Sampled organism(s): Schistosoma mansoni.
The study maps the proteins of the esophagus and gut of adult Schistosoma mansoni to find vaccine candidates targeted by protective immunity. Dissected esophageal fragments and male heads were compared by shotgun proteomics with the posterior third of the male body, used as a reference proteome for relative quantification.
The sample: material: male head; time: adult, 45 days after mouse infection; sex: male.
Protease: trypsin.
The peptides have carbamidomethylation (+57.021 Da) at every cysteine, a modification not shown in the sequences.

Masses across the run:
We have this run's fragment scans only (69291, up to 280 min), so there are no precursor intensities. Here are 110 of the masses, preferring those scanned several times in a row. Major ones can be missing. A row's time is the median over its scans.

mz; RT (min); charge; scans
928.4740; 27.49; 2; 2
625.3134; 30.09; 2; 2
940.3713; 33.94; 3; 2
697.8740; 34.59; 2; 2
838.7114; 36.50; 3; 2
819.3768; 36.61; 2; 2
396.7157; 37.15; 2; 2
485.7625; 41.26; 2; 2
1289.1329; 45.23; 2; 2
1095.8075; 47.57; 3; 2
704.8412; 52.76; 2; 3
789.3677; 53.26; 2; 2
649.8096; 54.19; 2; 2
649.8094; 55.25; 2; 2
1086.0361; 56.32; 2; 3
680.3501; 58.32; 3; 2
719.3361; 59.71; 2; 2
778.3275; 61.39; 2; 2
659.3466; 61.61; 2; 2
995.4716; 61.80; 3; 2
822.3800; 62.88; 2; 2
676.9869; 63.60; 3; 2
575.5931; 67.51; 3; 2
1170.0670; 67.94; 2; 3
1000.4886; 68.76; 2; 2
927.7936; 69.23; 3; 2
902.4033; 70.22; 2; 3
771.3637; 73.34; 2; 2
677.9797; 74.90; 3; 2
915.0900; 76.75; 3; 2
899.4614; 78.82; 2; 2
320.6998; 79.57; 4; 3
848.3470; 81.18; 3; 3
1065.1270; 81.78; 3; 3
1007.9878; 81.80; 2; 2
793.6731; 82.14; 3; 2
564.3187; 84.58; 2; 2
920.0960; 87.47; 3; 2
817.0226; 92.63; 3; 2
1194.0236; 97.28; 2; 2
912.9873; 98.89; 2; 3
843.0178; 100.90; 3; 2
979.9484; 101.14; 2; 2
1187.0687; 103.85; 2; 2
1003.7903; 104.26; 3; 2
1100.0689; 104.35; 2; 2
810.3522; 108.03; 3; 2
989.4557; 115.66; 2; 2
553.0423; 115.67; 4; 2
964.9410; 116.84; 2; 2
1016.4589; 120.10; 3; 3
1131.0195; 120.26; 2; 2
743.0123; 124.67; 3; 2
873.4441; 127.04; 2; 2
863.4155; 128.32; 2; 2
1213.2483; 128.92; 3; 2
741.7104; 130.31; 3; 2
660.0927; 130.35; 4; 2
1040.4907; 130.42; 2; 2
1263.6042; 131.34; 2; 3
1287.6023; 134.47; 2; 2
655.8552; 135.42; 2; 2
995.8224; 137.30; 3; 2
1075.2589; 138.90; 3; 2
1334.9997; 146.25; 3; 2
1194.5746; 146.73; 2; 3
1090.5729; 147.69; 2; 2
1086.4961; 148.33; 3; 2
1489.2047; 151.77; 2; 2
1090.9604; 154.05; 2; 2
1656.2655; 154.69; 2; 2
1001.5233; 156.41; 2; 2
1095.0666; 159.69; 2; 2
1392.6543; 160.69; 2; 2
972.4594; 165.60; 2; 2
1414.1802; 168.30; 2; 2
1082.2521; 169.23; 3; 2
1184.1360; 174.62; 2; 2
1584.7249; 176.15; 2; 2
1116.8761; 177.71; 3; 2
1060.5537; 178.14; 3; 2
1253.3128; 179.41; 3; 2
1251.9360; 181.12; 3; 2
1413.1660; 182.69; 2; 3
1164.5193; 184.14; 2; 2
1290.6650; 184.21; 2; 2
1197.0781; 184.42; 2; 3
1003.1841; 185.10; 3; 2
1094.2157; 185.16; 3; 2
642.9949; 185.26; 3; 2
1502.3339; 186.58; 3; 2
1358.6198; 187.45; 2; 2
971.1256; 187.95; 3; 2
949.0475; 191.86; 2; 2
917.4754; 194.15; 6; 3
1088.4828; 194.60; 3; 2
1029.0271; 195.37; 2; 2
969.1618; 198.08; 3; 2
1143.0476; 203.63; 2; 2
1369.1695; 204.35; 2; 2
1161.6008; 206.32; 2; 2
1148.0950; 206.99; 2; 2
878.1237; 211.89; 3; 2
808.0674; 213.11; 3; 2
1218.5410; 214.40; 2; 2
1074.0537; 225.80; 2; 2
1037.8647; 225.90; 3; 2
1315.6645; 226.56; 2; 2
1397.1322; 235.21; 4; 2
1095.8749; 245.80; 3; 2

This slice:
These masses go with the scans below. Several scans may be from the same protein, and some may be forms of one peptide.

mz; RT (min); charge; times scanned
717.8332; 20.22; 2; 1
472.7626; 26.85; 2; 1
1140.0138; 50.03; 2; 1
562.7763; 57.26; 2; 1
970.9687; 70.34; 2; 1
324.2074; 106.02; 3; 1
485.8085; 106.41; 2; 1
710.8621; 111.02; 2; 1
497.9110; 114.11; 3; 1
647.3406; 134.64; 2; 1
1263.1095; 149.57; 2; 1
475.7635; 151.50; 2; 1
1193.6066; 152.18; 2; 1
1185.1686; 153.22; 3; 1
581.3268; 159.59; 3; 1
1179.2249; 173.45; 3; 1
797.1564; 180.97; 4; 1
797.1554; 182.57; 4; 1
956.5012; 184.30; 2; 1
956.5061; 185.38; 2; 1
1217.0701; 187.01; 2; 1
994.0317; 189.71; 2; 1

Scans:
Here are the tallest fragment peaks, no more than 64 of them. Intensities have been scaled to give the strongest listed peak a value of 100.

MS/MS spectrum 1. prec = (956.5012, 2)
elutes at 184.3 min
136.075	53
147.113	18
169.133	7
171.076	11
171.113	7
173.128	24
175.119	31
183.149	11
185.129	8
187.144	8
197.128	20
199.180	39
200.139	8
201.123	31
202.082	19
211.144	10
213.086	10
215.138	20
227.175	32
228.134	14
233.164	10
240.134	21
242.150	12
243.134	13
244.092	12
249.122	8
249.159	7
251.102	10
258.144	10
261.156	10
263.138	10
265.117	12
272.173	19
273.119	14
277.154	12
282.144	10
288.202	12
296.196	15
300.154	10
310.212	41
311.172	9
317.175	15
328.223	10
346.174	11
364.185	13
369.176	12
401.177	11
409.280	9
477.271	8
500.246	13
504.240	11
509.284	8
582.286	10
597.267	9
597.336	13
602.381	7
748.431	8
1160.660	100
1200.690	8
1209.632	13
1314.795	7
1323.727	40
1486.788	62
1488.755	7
Candidates:
- LIEYTSSILQLFDQNK [90%]
Protein: Calbindin-32, putative (A0A3Q0KMU9)
Identified fragments: 136.08 [imm(Y)], 147.11 [y_1], 199.18 [a_2], 227.18 [b_2], 261.16 [y_2], 328.22 [a_3], 504.24 [y_4]

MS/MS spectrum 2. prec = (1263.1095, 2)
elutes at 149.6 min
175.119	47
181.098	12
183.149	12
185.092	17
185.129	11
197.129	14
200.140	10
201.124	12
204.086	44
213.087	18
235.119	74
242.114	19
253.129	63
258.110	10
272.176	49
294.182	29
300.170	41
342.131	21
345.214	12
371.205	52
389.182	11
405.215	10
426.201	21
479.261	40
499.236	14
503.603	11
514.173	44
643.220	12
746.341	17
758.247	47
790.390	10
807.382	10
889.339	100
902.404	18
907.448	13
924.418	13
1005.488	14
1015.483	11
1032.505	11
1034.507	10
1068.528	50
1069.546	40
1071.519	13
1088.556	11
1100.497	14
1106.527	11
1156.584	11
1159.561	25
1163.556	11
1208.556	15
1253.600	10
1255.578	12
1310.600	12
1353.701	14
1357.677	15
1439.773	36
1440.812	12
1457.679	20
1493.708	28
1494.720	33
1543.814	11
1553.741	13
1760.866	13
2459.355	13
Candidates:
- WLAYPTYHPVNDPYTDLGQFK [90%]
Protein: Prenylcys_lyase domain-containing protein (A0A3Q0KKU2)
Identified fragments: 272.18 [a_2], 294.18 [y_2], 300.17 [b_2], 371.21 [b_3], 405.22 [y_3-NH3], 479.26 [y_4], 807.38 [y_14-NH3++], 1015.48 [b_17-NH3++], 1032.51 [b_8], 1068.53 [y_9], 1457.68 [b_12], 1493.71 [y_13], 1494.72 [y_13 isotope]

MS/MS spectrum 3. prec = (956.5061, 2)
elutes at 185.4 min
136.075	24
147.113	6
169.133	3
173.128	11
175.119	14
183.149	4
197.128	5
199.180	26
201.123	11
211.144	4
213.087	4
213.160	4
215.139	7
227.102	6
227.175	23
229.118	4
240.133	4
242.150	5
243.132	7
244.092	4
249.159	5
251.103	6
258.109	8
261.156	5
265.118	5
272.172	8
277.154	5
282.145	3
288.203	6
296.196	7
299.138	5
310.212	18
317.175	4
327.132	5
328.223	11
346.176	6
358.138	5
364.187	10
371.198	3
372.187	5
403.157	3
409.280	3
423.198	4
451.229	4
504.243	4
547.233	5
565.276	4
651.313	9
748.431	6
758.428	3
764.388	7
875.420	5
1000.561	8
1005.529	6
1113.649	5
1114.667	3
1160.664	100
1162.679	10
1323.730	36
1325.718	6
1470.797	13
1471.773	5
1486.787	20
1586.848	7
The same precursor as scan 1. The peaks in common include scan 1's b_2, y_1, y_2 and y_4.
Candidates:
- LIEYTSSILQLFDQNK [90%]
Protein: Calbindin-32, putative (A0A3Q0KMU9)
Identified fragments: 136.08 [imm(Y)], 147.11 [y_1], 199.18 [a_2], 227.18 [b_2], 261.16 [y_2], 328.22 [a_3], 358.14 [internal-DQN], 372.19 [y_3-NH3], 504.24 [y_4], 651.31 [y_5], 764.39 [y_6], 875.42 [y_7-NH3], 1005.53 [y_8]

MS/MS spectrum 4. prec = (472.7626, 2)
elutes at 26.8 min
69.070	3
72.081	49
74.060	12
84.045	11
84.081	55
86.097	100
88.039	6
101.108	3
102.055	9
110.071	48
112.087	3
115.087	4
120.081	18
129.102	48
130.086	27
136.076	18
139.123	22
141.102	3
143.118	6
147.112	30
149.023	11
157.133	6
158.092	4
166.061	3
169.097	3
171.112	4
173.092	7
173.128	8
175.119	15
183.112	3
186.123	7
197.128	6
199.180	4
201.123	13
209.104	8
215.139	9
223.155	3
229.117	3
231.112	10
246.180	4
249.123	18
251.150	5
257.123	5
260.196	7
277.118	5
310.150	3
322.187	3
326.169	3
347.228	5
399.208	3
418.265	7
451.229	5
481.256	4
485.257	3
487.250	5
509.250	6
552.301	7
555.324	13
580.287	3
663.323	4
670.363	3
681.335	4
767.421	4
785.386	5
Candidates:
- EFIHATVK [99%]
Protein: Prenylcys_lyase domain-containing protein (A0A3Q0KKU2)
Identified fragments: 72.08 [imm(V)], 74.06 [imm(T)], 84.05 [imm(E-H2O)], 84.08 [imm(K-NH3)], 86.10 [imm(L/I)], 101.11 [imm(K)], 102.06 [a_1], 110.07 [imm(H)], 120.08 [imm(F)], 129.10 [y_1-H2O], 130.09 [y_1-NH3], 147.11 [y_1], 173.09 [internal-AT], 201.12 [y_4-NH3++], 209.10 [internal-HA], 223.16 [internal-IH-CO], 246.18 [y_2], 249.12 [a_2], 251.15 [internal-IH], 277.12 [b_2], 310.15 [internal-HAT], 322.19 [internal-IHA], 347.23 [y_3], 418.27 [y_4], 509.25 [b_4-H2O], 555.32 [y_5], 580.29 [b_5-H2O], 681.34 [b_6-H2O]

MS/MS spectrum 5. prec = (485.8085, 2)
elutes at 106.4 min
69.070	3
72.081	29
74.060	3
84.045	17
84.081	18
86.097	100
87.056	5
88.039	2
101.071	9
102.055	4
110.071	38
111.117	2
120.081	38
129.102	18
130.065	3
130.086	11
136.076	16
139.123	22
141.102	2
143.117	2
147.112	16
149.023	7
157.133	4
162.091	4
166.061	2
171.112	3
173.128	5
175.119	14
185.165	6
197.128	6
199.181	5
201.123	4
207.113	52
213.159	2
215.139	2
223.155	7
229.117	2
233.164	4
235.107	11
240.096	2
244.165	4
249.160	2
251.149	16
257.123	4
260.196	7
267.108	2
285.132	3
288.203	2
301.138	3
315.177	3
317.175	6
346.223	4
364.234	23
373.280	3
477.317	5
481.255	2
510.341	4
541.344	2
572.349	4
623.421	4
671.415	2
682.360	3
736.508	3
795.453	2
Candidates:
- SFLLHLLK [85%]
Protein: Calbindin-32, putative (A0A3Q0KMU9)
Identified fragments: 84.08 [imm(K-NH3)], 86.10 [imm(L/I)], 110.07 [imm(H)], 120.08 [imm(F)], 129.10 [y_1-H2O], 130.09 [y_1-NH3], 147.11 [y_1], 207.11 [a_2], 223.16 [internal-LH-CO], 235.11 [b_2], 251.15 [internal-LH], 260.20 [y_2], 364.23 [internal-LLH], 373.28 [y_3], 477.32 [internal-LLHL], 510.34 [y_4], 623.42 [y_5], 736.51 [y_6]

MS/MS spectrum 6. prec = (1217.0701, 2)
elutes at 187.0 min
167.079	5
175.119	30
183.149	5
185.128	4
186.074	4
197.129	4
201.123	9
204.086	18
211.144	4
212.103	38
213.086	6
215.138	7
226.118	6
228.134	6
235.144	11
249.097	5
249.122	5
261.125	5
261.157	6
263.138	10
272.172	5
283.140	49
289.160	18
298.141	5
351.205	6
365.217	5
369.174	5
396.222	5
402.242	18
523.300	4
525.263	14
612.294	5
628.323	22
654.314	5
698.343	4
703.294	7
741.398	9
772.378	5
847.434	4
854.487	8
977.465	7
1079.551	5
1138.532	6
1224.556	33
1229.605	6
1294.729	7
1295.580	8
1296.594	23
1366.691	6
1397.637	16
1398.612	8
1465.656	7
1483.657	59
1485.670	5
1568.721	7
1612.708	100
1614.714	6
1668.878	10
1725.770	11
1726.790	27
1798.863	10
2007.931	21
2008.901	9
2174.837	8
Candidates:
- VYYPNAIESTASCMEMAIIGGR [99%]
Protein: Prenylcys_lyase domain-containing protein (A0A3Q0KKU2)
Identified fragments: 175.12 [y_1], 185.13 [internal-AI], 212.10 [internal-PN], 228.13 [internal-IGG], 235.14 [a_2], 263.14 [b_2], 283.14 [internal-PNA], 289.16 [y_3], 396.22 [internal-PNAI], 402.24 [y_4], 525.26 [internal-PNAIE], 612.29 [internal-PNAIES], 977.47 [y_9], 1138.53 [b_10], 1224.56 [y_11], 1295.58 [y_12], 1296.59 [b_12], 1465.66 [y_14-H2O], 1483.66 [y_14], 1612.71 [y_15], 1725.77 [y_16], 2007.93 [y_19]

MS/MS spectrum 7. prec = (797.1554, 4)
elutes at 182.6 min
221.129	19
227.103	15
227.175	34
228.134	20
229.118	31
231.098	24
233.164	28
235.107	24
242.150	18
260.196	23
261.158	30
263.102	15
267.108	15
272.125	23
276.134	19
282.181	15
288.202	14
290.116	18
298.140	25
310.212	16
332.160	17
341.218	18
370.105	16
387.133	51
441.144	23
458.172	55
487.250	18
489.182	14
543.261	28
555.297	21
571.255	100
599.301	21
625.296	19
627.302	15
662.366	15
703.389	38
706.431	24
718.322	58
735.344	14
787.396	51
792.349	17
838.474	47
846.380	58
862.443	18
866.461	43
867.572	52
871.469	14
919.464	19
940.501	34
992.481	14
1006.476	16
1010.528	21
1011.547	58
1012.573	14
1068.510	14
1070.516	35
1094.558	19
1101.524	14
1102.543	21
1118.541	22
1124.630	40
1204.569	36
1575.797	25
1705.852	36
Candidates:
- TEEGLFDYVILSLPLHQESNISTSHDIK [60%]
Protein: Prenylcys_lyase domain-containing protein (A0A3Q0KKU2), if the peptide is right
Identified fragments: 231.10 [b_2], 260.20 [y_2], 787.40 [y_7], 792.35 [b_7], 1705.85 [y_15]

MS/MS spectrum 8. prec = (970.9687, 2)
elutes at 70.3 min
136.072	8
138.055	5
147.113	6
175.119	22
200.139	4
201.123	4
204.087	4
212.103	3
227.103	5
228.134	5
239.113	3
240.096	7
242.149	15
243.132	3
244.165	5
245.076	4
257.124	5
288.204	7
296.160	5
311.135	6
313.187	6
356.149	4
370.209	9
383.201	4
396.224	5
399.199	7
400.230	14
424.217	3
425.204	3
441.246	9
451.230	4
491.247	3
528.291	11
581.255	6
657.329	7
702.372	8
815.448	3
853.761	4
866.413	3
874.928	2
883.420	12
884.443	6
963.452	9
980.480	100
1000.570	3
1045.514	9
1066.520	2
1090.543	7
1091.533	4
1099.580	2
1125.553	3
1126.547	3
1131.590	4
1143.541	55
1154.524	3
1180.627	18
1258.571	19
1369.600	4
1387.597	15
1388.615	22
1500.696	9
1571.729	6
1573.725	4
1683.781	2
Candidates:
- LQQAIEDYPPEEQPQR [99%]
Protein: Serine/threonine-protein phosphatase 2A activator (A0A3Q0KS54)
Identified fragments: 175.12 [y_1], 227.10 [internal-PE], 242.15 [b_2], 243.13 [internal-IE], 245.08 [internal-ED], 257.12 [internal-QQ], 313.19 [internal-QAI], 370.21 [b_3], 383.20 [y_3-NH3], 400.23 [y_3], 424.22 [b_4-NH3], 441.25 [b_4], 528.29 [y_4], 581.26 [internal-PPEEQ], 657.33 [y_5], 883.42 [y_7], 963.45 [y_8-NH3], 980.48 [y_8], 1143.54 [y_9], 1258.57 [y_10], 1369.60 [y_11-H2O], 1387.60 [y_11], 1500.70 [y_12], 1571.73 [y_13]

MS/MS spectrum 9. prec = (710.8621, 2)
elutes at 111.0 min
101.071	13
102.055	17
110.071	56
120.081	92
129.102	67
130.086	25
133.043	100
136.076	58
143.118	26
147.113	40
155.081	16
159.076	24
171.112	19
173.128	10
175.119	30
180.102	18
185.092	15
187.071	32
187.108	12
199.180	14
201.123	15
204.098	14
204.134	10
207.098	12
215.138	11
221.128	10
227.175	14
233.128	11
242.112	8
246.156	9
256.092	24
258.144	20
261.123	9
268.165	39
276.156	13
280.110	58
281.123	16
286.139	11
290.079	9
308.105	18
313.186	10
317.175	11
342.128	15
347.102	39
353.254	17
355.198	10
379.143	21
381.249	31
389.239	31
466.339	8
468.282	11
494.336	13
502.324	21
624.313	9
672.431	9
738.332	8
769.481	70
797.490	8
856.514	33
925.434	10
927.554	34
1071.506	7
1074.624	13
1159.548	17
Candidates:
- GECFASPGLLLEK [99%]
Protein: Prenylcys_lyase domain-containing protein (A0A3Q0KKU2)
Identified fragments: 102.06 [imm(E)], 120.08 [imm(F)], 129.10 [y_1-H2O], 130.09 [y_1-NH3], 133.04 [imm(C(cam))], 147.11 [y_1], 159.08 [a_2], 187.07 [b_2], 242.11 [internal-SPG], 258.14 [y_2-H2O], 268.17 [internal-PGL], 276.16 [y_2], 347.10 [b_3], 355.20 [internal-SPGL], 379.14 [internal-CFA], 381.25 [internal-PGLL], 389.24 [y_3], 494.34 [internal-PGLLL], 502.32 [y_4], 672.43 [y_6], 769.48 [y_7], 856.51 [y_8], 927.55 [y_9], 1074.62 [y_10]

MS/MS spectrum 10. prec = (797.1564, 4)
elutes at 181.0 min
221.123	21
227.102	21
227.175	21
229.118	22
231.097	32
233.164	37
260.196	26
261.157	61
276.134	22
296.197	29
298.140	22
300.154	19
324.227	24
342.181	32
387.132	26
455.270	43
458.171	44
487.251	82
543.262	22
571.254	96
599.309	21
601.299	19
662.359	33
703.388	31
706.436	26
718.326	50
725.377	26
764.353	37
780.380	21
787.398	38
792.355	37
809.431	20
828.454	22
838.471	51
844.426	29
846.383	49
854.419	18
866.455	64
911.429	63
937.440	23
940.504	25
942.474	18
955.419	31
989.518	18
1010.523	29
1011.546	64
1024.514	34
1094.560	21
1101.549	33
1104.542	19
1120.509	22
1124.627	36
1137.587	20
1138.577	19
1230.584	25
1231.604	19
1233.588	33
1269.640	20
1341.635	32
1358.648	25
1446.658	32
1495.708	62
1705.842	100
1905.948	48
Candidates:
- TEEGLFDYVILSLPLHQESNISTSHDIK [90%]
Protein: Prenylcys_lyase domain-containing protein (A0A3Q0KKU2)
Identified fragments: 231.10 [b_2], 260.20 [y_2], 300.15 [internal-EGL], 324.23 [internal-LPL], 599.31 [y_5], 787.40 [y_7], 792.36 [b_7], 844.43 [y_15-H2O++], 955.42 [b_8], 1101.55 [y_10], 1230.58 [y_11], 1341.64 [y_12-NH3], 1358.65 [y_12], 1495.71 [y_13], 1705.84 [y_15], 1905.95 [y_17]

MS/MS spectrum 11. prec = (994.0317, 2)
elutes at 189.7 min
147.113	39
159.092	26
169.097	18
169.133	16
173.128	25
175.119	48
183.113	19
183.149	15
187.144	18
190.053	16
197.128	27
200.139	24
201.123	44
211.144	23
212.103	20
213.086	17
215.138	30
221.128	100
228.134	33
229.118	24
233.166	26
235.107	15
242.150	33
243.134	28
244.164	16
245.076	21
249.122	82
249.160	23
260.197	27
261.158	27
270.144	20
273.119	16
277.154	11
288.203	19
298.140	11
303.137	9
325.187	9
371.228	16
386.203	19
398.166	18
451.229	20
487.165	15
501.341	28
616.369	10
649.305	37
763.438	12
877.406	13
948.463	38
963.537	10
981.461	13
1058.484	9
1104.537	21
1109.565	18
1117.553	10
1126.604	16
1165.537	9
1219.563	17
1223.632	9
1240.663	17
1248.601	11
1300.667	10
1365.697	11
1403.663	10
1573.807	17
Candidates:
- TFLSGQINYSLFDLQLK [99%]
Protein: Prenylcys_lyase domain-containing protein (A0A3Q0KKU2)
Identified fragments: 147.11 [y_1], 221.13 [a_2], 249.12 [b_2], 260.20 [y_2], 273.12 [internal-SGQ], 371.23 [y_3-NH3], 386.20 [internal-LSGQ], 501.34 [y_4], 616.37 [y_5], 763.44 [y_6], 963.54 [y_8], 1126.60 [y_9], 1223.63 [y_10-NH3], 1240.66 [y_10]

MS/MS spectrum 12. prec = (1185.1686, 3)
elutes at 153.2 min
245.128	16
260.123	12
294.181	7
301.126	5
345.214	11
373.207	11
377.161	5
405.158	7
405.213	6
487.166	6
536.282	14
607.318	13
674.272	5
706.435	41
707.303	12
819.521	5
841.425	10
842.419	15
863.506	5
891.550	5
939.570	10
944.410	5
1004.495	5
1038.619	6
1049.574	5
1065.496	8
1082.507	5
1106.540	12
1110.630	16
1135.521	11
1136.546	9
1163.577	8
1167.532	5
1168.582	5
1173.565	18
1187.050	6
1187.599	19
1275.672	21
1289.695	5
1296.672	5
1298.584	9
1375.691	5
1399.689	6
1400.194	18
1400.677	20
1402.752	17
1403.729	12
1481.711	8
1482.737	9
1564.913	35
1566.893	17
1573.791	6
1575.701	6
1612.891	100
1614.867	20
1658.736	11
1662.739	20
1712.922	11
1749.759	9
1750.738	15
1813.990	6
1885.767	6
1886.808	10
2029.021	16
Candidates:
- TVPFCGETCESGASAIHSSNYYMYSFANQFK [90%]
Protein: Prenylcys_lyase domain-containing protein (A0A3Q0KKU2)
Identified fragments: 294.18 [y_2], 405.21 [y_3-NH3], 536.28 [y_4], 607.32 [y_5], 841.43 [y_7], 1004.50 [y_8], 1135.52 [y_9], 1187.05 [y_21++], 1298.58 [y_10], 1575.70 [y_12], 1662.74 [y_13], 1749.76 [y_14], 1886.81 [y_15]

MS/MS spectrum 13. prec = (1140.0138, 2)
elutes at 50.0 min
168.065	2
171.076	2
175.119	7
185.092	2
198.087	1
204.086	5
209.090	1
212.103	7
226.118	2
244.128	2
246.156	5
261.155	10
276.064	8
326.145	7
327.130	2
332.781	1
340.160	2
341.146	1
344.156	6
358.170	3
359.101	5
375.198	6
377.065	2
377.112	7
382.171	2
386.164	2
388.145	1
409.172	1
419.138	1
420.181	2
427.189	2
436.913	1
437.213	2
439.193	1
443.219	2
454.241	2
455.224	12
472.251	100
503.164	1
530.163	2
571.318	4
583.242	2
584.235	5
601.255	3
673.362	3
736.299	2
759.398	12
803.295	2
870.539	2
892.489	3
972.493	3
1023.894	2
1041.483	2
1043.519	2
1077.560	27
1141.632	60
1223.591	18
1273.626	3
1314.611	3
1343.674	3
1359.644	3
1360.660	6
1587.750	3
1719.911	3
Candidates:
- CDTTSGAGAVSGQDNVSTVPNNK [90%]
Protein: Basigin (G4VD39)
Identified fragments: 212.10 [internal-PN], 244.13 [y_2-NH3], 261.16 [y_2], 276.06 [b_2], 326.15 [internal-PNN], 358.17 [y_3-NH3], 359.10 [b_3-H2O], 375.20 [y_3], 377.11 [b_3], 388.15 [internal-SGQD], 454.24 [y_4-H2O], 455.22 [y_4-NH3], 472.25 [y_4], 571.32 [y_5], 759.40 [y_7], 803.30 [b_9-H2O], 1359.64 [y_13]

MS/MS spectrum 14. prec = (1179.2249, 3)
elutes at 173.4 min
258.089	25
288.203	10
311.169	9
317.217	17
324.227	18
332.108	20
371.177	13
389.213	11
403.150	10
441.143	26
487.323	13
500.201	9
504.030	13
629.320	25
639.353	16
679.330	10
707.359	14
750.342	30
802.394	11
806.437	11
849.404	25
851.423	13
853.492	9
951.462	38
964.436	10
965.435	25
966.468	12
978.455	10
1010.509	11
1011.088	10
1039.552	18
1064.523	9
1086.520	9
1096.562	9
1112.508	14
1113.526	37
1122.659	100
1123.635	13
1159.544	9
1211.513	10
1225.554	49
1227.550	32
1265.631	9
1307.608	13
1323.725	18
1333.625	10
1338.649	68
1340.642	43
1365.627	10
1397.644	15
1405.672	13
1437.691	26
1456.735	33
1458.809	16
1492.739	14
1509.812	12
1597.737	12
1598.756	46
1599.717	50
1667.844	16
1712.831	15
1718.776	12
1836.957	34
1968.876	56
Candidates:
- TDDAPILSGDYSSETFSDTTHTLEVTLHLNQK [90%]
Protein: Basigin (G4VD39)
Identified fragments: 332.11 [b_3], 389.21 [y_3], 403.15 [b_4], 500.20 [b_5], 639.35 [y_5], 853.49 [y_7], 1333.63 [y_23++], 1405.67 [y_25++], 1836.96 [y_16]
Another precursor seems to contribute: EVCPCLCVINFDVSEEVMR (2+), giving 750.34 [y_6], 1225.55 [y_10], 1338.65 [y_11], 1597.74 [y_13]

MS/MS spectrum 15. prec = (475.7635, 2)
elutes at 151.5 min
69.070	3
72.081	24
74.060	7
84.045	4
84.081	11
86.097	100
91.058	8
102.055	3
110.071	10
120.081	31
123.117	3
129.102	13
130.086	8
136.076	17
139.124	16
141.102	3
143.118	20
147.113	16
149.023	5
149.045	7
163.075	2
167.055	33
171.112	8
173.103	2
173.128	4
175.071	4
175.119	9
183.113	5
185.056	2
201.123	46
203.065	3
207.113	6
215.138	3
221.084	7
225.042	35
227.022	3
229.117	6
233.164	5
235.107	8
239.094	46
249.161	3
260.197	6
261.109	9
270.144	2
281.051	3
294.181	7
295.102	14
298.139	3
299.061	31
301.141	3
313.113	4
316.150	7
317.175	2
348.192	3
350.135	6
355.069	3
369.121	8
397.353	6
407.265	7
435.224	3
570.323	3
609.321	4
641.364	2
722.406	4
Candidates:
- DLLSDFIK [95%]
Protein: Small ribosomal subunit protein mS31 (G4VQ06)
Identified fragments: 84.08 [imm(K-NH3)], 86.10 [imm(L/I)], 120.08 [imm(F)], 129.10 [y_1-H2O], 130.09 [y_1-NH3], 147.11 [y_1], 201.12 [a_2], 229.12 [b_2], 260.20 [y_2], 298.14 [internal-LSD-H2O], 316.15 [internal-LSD], 350.14 [internal-SDF], 407.27 [y_3], 609.32 [y_5], 722.41 [y_6]

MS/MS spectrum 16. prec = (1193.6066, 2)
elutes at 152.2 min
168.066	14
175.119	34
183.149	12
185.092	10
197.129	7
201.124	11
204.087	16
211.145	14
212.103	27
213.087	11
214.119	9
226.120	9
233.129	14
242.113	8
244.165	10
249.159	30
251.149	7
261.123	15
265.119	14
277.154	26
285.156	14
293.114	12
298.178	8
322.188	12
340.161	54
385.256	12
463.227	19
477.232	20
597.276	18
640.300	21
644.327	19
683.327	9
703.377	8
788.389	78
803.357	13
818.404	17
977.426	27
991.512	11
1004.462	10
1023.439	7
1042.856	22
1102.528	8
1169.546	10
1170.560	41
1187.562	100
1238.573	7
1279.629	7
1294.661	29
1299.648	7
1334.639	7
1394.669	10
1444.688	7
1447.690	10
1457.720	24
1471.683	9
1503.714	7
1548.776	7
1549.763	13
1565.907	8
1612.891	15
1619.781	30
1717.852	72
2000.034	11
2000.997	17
Candidates:
- LKPNQWATFLPISSYYSNEK [90%]
Protein: Prenylcys_lyase domain-containing protein (A0A3Q0KKU2)
Identified fragments: 298.18 [internal-PIS], 340.16 [internal-PNQ], 477.23 [y_4], 597.28 [internal-PNQWA], 640.30 [y_5], 803.36 [y_6], 977.43 [y_8], 1169.55 [y_10-H2O], 1187.56 [y_10], 1447.69 [y_12], 1548.78 [y_13], 1619.78 [y_14]

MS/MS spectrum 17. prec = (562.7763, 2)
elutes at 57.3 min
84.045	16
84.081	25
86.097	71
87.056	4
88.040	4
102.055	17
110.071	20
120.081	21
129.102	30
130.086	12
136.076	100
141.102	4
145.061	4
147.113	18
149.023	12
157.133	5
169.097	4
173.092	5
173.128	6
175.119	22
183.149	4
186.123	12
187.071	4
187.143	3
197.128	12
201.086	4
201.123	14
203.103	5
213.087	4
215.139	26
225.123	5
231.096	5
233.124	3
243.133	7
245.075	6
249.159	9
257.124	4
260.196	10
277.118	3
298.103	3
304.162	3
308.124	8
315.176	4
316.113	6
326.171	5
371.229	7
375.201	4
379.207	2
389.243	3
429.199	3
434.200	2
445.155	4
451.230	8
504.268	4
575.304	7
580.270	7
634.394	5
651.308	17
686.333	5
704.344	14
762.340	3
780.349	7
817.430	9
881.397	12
Candidates:
- SGYIEADELK [99%]
Protein: Calbindin-32, putative (A0A3Q0KMU9)
Identified fragments: 84.05 [imm(E-H2O)], 84.08 [imm(K-NH3)], 86.10 [imm(L/I)], 88.04 [imm(D)], 102.06 [imm(E)], 129.10 [y_1-H2O], 130.09 [y_1-NH3], 136.08 [imm(Y)], 145.06 [b_2], 147.11 [y_1], 260.20 [y_2], 298.10 [internal-EAD-H2O], 308.12 [b_3], 316.11 [internal-EAD], 371.23 [y_3-H2O], 389.24 [y_3], 429.20 [internal-IEAD], 445.16 [internal-EADE], 504.27 [y_4], 575.30 [y_5], 686.33 [y_6-H2O], 704.34 [y_6], 817.43 [y_7]
Another precursor seems to contribute: ELTEAEFER (2+), giving 175.12 [y_1], 243.13 [b_2], 304.16 [y_2], 451.23 [y_3], 580.27 [y_4], 651.31 [y_5], 780.35 [y_6], 881.40 [y_7]

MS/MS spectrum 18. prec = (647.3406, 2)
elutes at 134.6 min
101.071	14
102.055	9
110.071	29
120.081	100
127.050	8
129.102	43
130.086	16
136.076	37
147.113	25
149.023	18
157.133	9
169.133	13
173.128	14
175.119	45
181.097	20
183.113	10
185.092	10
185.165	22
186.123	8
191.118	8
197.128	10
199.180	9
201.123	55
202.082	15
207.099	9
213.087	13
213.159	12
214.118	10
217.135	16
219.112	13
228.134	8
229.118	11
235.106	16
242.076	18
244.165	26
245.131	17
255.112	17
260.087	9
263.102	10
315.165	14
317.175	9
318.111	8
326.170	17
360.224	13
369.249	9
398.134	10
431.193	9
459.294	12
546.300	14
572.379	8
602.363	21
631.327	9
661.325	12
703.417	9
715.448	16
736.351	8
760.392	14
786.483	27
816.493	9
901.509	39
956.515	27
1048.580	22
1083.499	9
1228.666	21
Candidates:
- GSDFALMIVNVK [90%]
Protein: Basigin (G4VD39)
Identified fragments: 120.08 [imm(F)], 127.05 [b_2-H2O], 129.10 [y_1-H2O], 130.09 [y_1-NH3], 147.11 [y_1], 242.08 [b_3-H2O], 260.09 [b_3], 360.22 [y_3], 459.29 [y_4], 572.38 [y_5], 703.42 [y_6], 816.49 [y_7]

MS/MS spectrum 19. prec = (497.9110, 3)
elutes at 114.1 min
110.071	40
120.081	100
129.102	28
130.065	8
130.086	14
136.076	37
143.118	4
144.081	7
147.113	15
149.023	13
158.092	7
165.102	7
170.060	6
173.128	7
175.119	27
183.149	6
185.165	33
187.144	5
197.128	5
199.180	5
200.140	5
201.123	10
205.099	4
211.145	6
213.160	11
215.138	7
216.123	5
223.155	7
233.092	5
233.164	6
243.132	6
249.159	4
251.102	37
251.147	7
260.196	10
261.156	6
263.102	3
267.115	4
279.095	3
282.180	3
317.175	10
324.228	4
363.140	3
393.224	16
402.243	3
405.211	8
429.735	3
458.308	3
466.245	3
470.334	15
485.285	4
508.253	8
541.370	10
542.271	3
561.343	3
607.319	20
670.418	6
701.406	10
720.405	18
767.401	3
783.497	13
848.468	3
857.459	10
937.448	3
Candidates:
- DYIENHLVDFAR [99%]
Protein: Large ribosomal subunit protein mL43 (A0A3Q0KE90)
Identified fragments: 110.07 [imm(H)], 120.08 [imm(F)], 136.08 [imm(Y)], 158.09 [y_1-NH3], 175.12 [y_1], 185.17 [internal-LV-CO], 213.16 [internal-LV], 215.14 [internal-IE-CO], 243.13 [internal-IE], 251.10 [a_2], 263.10 [internal-DF], 279.10 [b_2], 393.22 [y_3], 508.25 [y_4], 542.27 [y_9-NH3++], 607.32 [y_5], 720.41 [y_6], 857.46 [y_7]

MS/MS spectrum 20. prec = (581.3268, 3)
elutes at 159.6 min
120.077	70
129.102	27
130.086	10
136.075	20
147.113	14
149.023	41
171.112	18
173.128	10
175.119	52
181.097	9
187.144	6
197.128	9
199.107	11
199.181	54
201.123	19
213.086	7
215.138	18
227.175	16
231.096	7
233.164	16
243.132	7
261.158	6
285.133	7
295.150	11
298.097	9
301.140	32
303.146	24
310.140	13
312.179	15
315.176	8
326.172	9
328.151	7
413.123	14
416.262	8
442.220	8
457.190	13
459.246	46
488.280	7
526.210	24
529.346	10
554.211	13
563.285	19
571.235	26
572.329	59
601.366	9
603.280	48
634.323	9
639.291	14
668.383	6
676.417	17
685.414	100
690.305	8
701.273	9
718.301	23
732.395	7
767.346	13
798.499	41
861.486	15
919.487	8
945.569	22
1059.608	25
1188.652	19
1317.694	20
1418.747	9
Candidates:
- ILPTEENFILLFHR [99%]
Protein: Calbindin-32, putative (A0A3Q0KMU9)
Identified fragments: 171.11 [internal-PT-CO], 175.12 [y_1], 181.10 [internal-PT-H2O], 199.11 [internal-PT], 199.18 [a_2], 213.09 [internal-TE-H2O], 227.18 [b_2], 231.10 [internal-TE], 233.16 [internal-FI-CO], 261.16 [internal-FI], 285.13 [internal-FH], 295.15 [y_2-NH3], 310.14 [internal-PTE-H2O], 312.18 [y_2], 328.15 [internal-PTE], 442.22 [y_3-NH3], 457.19 [internal-PTEE], 459.25 [y_3], 571.24 [internal-PTEEN], 572.33 [y_4], 668.38 [y_5-NH3], 685.41 [y_5], 718.30 [internal-PTEENF], 798.50 [y_6], 945.57 [y_7], 1059.61 [y_8], 1188.65 [y_9], 1317.69 [y_10], 1418.75 [y_11]

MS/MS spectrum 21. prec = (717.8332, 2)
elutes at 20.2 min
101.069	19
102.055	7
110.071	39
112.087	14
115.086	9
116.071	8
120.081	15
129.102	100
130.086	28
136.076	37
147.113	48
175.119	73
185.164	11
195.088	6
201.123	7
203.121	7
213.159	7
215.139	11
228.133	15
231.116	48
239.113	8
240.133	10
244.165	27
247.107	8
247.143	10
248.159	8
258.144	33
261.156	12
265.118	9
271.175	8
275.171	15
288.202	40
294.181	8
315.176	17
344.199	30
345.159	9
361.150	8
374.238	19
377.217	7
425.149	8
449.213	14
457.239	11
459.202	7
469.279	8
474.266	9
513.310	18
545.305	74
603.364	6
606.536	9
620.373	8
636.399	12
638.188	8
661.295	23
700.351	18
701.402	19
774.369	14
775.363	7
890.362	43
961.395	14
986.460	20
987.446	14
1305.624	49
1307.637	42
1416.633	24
Candidates:
- EYRPDNDAPTTR [99%]
Protein: Small ribosomal subunit protein mS31 (G4VQ06)
Identified fragments: 102.06 [a_1], 112.09 [imm(R-NH3)], 136.08 [imm(Y)], 175.12 [y_1], 265.12 [a_2], 377.22 [y_3], 449.21 [b_3], 457.24 [y_4-NH3], 474.27 [y_4], 545.31 [y_5], 661.30 [b_5], 774.37 [y_7], 890.36 [b_7], 961.40 [b_8], 986.46 [y_9], 1305.62 [y_11]

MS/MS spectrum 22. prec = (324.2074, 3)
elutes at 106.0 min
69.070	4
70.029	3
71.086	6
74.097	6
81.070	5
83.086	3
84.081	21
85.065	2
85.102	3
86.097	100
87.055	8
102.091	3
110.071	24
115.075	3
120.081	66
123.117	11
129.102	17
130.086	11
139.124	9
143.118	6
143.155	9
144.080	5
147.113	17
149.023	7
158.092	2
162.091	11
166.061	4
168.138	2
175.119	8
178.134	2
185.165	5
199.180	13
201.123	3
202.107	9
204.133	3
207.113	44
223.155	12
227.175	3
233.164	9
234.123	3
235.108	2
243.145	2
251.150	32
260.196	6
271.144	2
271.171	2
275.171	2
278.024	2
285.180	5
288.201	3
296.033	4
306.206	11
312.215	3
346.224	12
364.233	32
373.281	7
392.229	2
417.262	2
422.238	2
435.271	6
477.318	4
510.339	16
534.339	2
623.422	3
Same neutral mass as scan 5, at another charge and at about the same time. Shared peaks include scan 5's b_2, y_1, y_2, y_3, y_4 and y_5.
Candidates:
- SFLLHLLK [95%]
Protein: Calbindin-32, putative (A0A3Q0KMU9)
Identified fragments: 84.08 [imm(K-NH3)], 86.10 [imm(L/I)], 110.07 [imm(H)], 120.08 [imm(F)], 129.10 [y_1-H2O], 130.09 [y_1-NH3], 147.11 [y_1], 199.18 [internal-LL-CO], 207.11 [a_2], 223.16 [internal-LH-CO], 227.18 [internal-LL], 235.11 [b_2], 251.15 [internal-LH], 260.20 [y_2], 312.22 [y_5++], 364.23 [internal-LLH], 373.28 [y_3], 477.32 [internal-LLHL], 510.34 [y_4], 623.42 [y_5]

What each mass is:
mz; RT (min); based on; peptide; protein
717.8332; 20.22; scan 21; EYRPDNDAPTTR; Small ribosomal subunit protein mS31 (G4VQ06)
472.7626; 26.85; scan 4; EFIHATVK; Prenylcys_lyase domain-containing protein (A0A3Q0KKU2)
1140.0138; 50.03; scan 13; CDTTSGAGAVSGQDNVSTVPNNK; Basigin (G4VD39)
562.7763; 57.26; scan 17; SGYIEADELK; Calbindin-32, putative (A0A3Q0KMU9)
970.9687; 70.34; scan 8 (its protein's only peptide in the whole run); LQQAIEDYPPEEQPQR; Serine/threonine-protein phosphatase 2A activator (A0A3Q0KS54) (rests on one peptide)
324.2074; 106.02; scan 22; SFLLHLLK; Calbindin-32, putative (A0A3Q0KMU9)
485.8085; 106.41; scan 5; SFLLHLLK; Calbindin-32, putative (A0A3Q0KMU9)
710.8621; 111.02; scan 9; GECFASPGLLLEK; Prenylcys_lyase domain-containing protein (A0A3Q0KKU2)
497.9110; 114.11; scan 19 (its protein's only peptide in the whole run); DYIENHLVDFAR; Large ribosomal subunit protein mL43 (A0A3Q0KE90) (rests on one peptide)
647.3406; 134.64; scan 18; GSDFALMIVNVK; Basigin (G4VD39)
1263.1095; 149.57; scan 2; WLAYPTYHPVNDPYTDLGQFK; Prenylcys_lyase domain-containing protein (A0A3Q0KKU2)
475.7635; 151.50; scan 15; DLLSDFIK; Small ribosomal subunit protein mS31 (G4VQ06)
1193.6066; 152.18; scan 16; LKPNQWATFLPISSYYSNEK; Prenylcys_lyase domain-containing protein (A0A3Q0KKU2)
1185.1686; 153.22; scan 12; TVPFCGETCESGASAIHSSNYYMYSFANQFK; Prenylcys_lyase domain-containing protein (A0A3Q0KKU2)
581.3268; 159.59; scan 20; ILPTEENFILLFHR; Calbindin-32, putative (A0A3Q0KMU9)
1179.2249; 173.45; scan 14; TDDAPILSGDYSSETFSDTTHTLEVTLHLNQK; Basigin (G4VD39)
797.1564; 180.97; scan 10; TEEGLFDYVILSLPLHQESNISTSHDIK; Prenylcys_lyase domain-containing protein (A0A3Q0KKU2)
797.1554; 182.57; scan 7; TEEGLFDYVILSLPLHQESNISTSHDIK (uncertain); Prenylcys_lyase domain-containing protein (A0A3Q0KKU2), if the peptide is right
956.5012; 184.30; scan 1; LIEYTSSILQLFDQNK; Calbindin-32, putative (A0A3Q0KMU9)
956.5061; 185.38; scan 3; LIEYTSSILQLFDQNK; Calbindin-32, putative (A0A3Q0KMU9)
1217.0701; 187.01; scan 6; VYYPNAIESTASCMEMAIIGGR; Prenylcys_lyase domain-containing protein (A0A3Q0KKU2)
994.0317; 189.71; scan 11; TFLSGQINYSLFDLQLK; Prenylcys_lyase domain-containing protein (A0A3Q0KKU2)

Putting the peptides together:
- Scans 1, 3, 5, 17, 20 and 22: 4 peptides of Calbindin-32, putative (A0A3Q0KMU9). These scans cover residues 103-116, 138-155 and 168-183 of its 298 residues.
- Scans 2, 4, 6, 9, 10, 11, 12 and 16: 8 peptides of Prenylcys_lyase domain-containing protein (A0A3Q0KKU2). These scans cover residues 50-80, 151-163, 255-262, 284-311, 323-339, 341-360, 419-439 and 444-465 of its 498 residues. Scan 7 may belong here too.
- Scans 13, 14 and 18: 3 peptides of Basigin (G4VD39). These scans cover residues 87-118, 249-260 and 302-324 of its 372 residues.
- Scans 15 and 21: 2 peptides of Small ribosomal subunit protein mS31 (G4VQ06). These scans cover residues 68-87 of its 251 residues.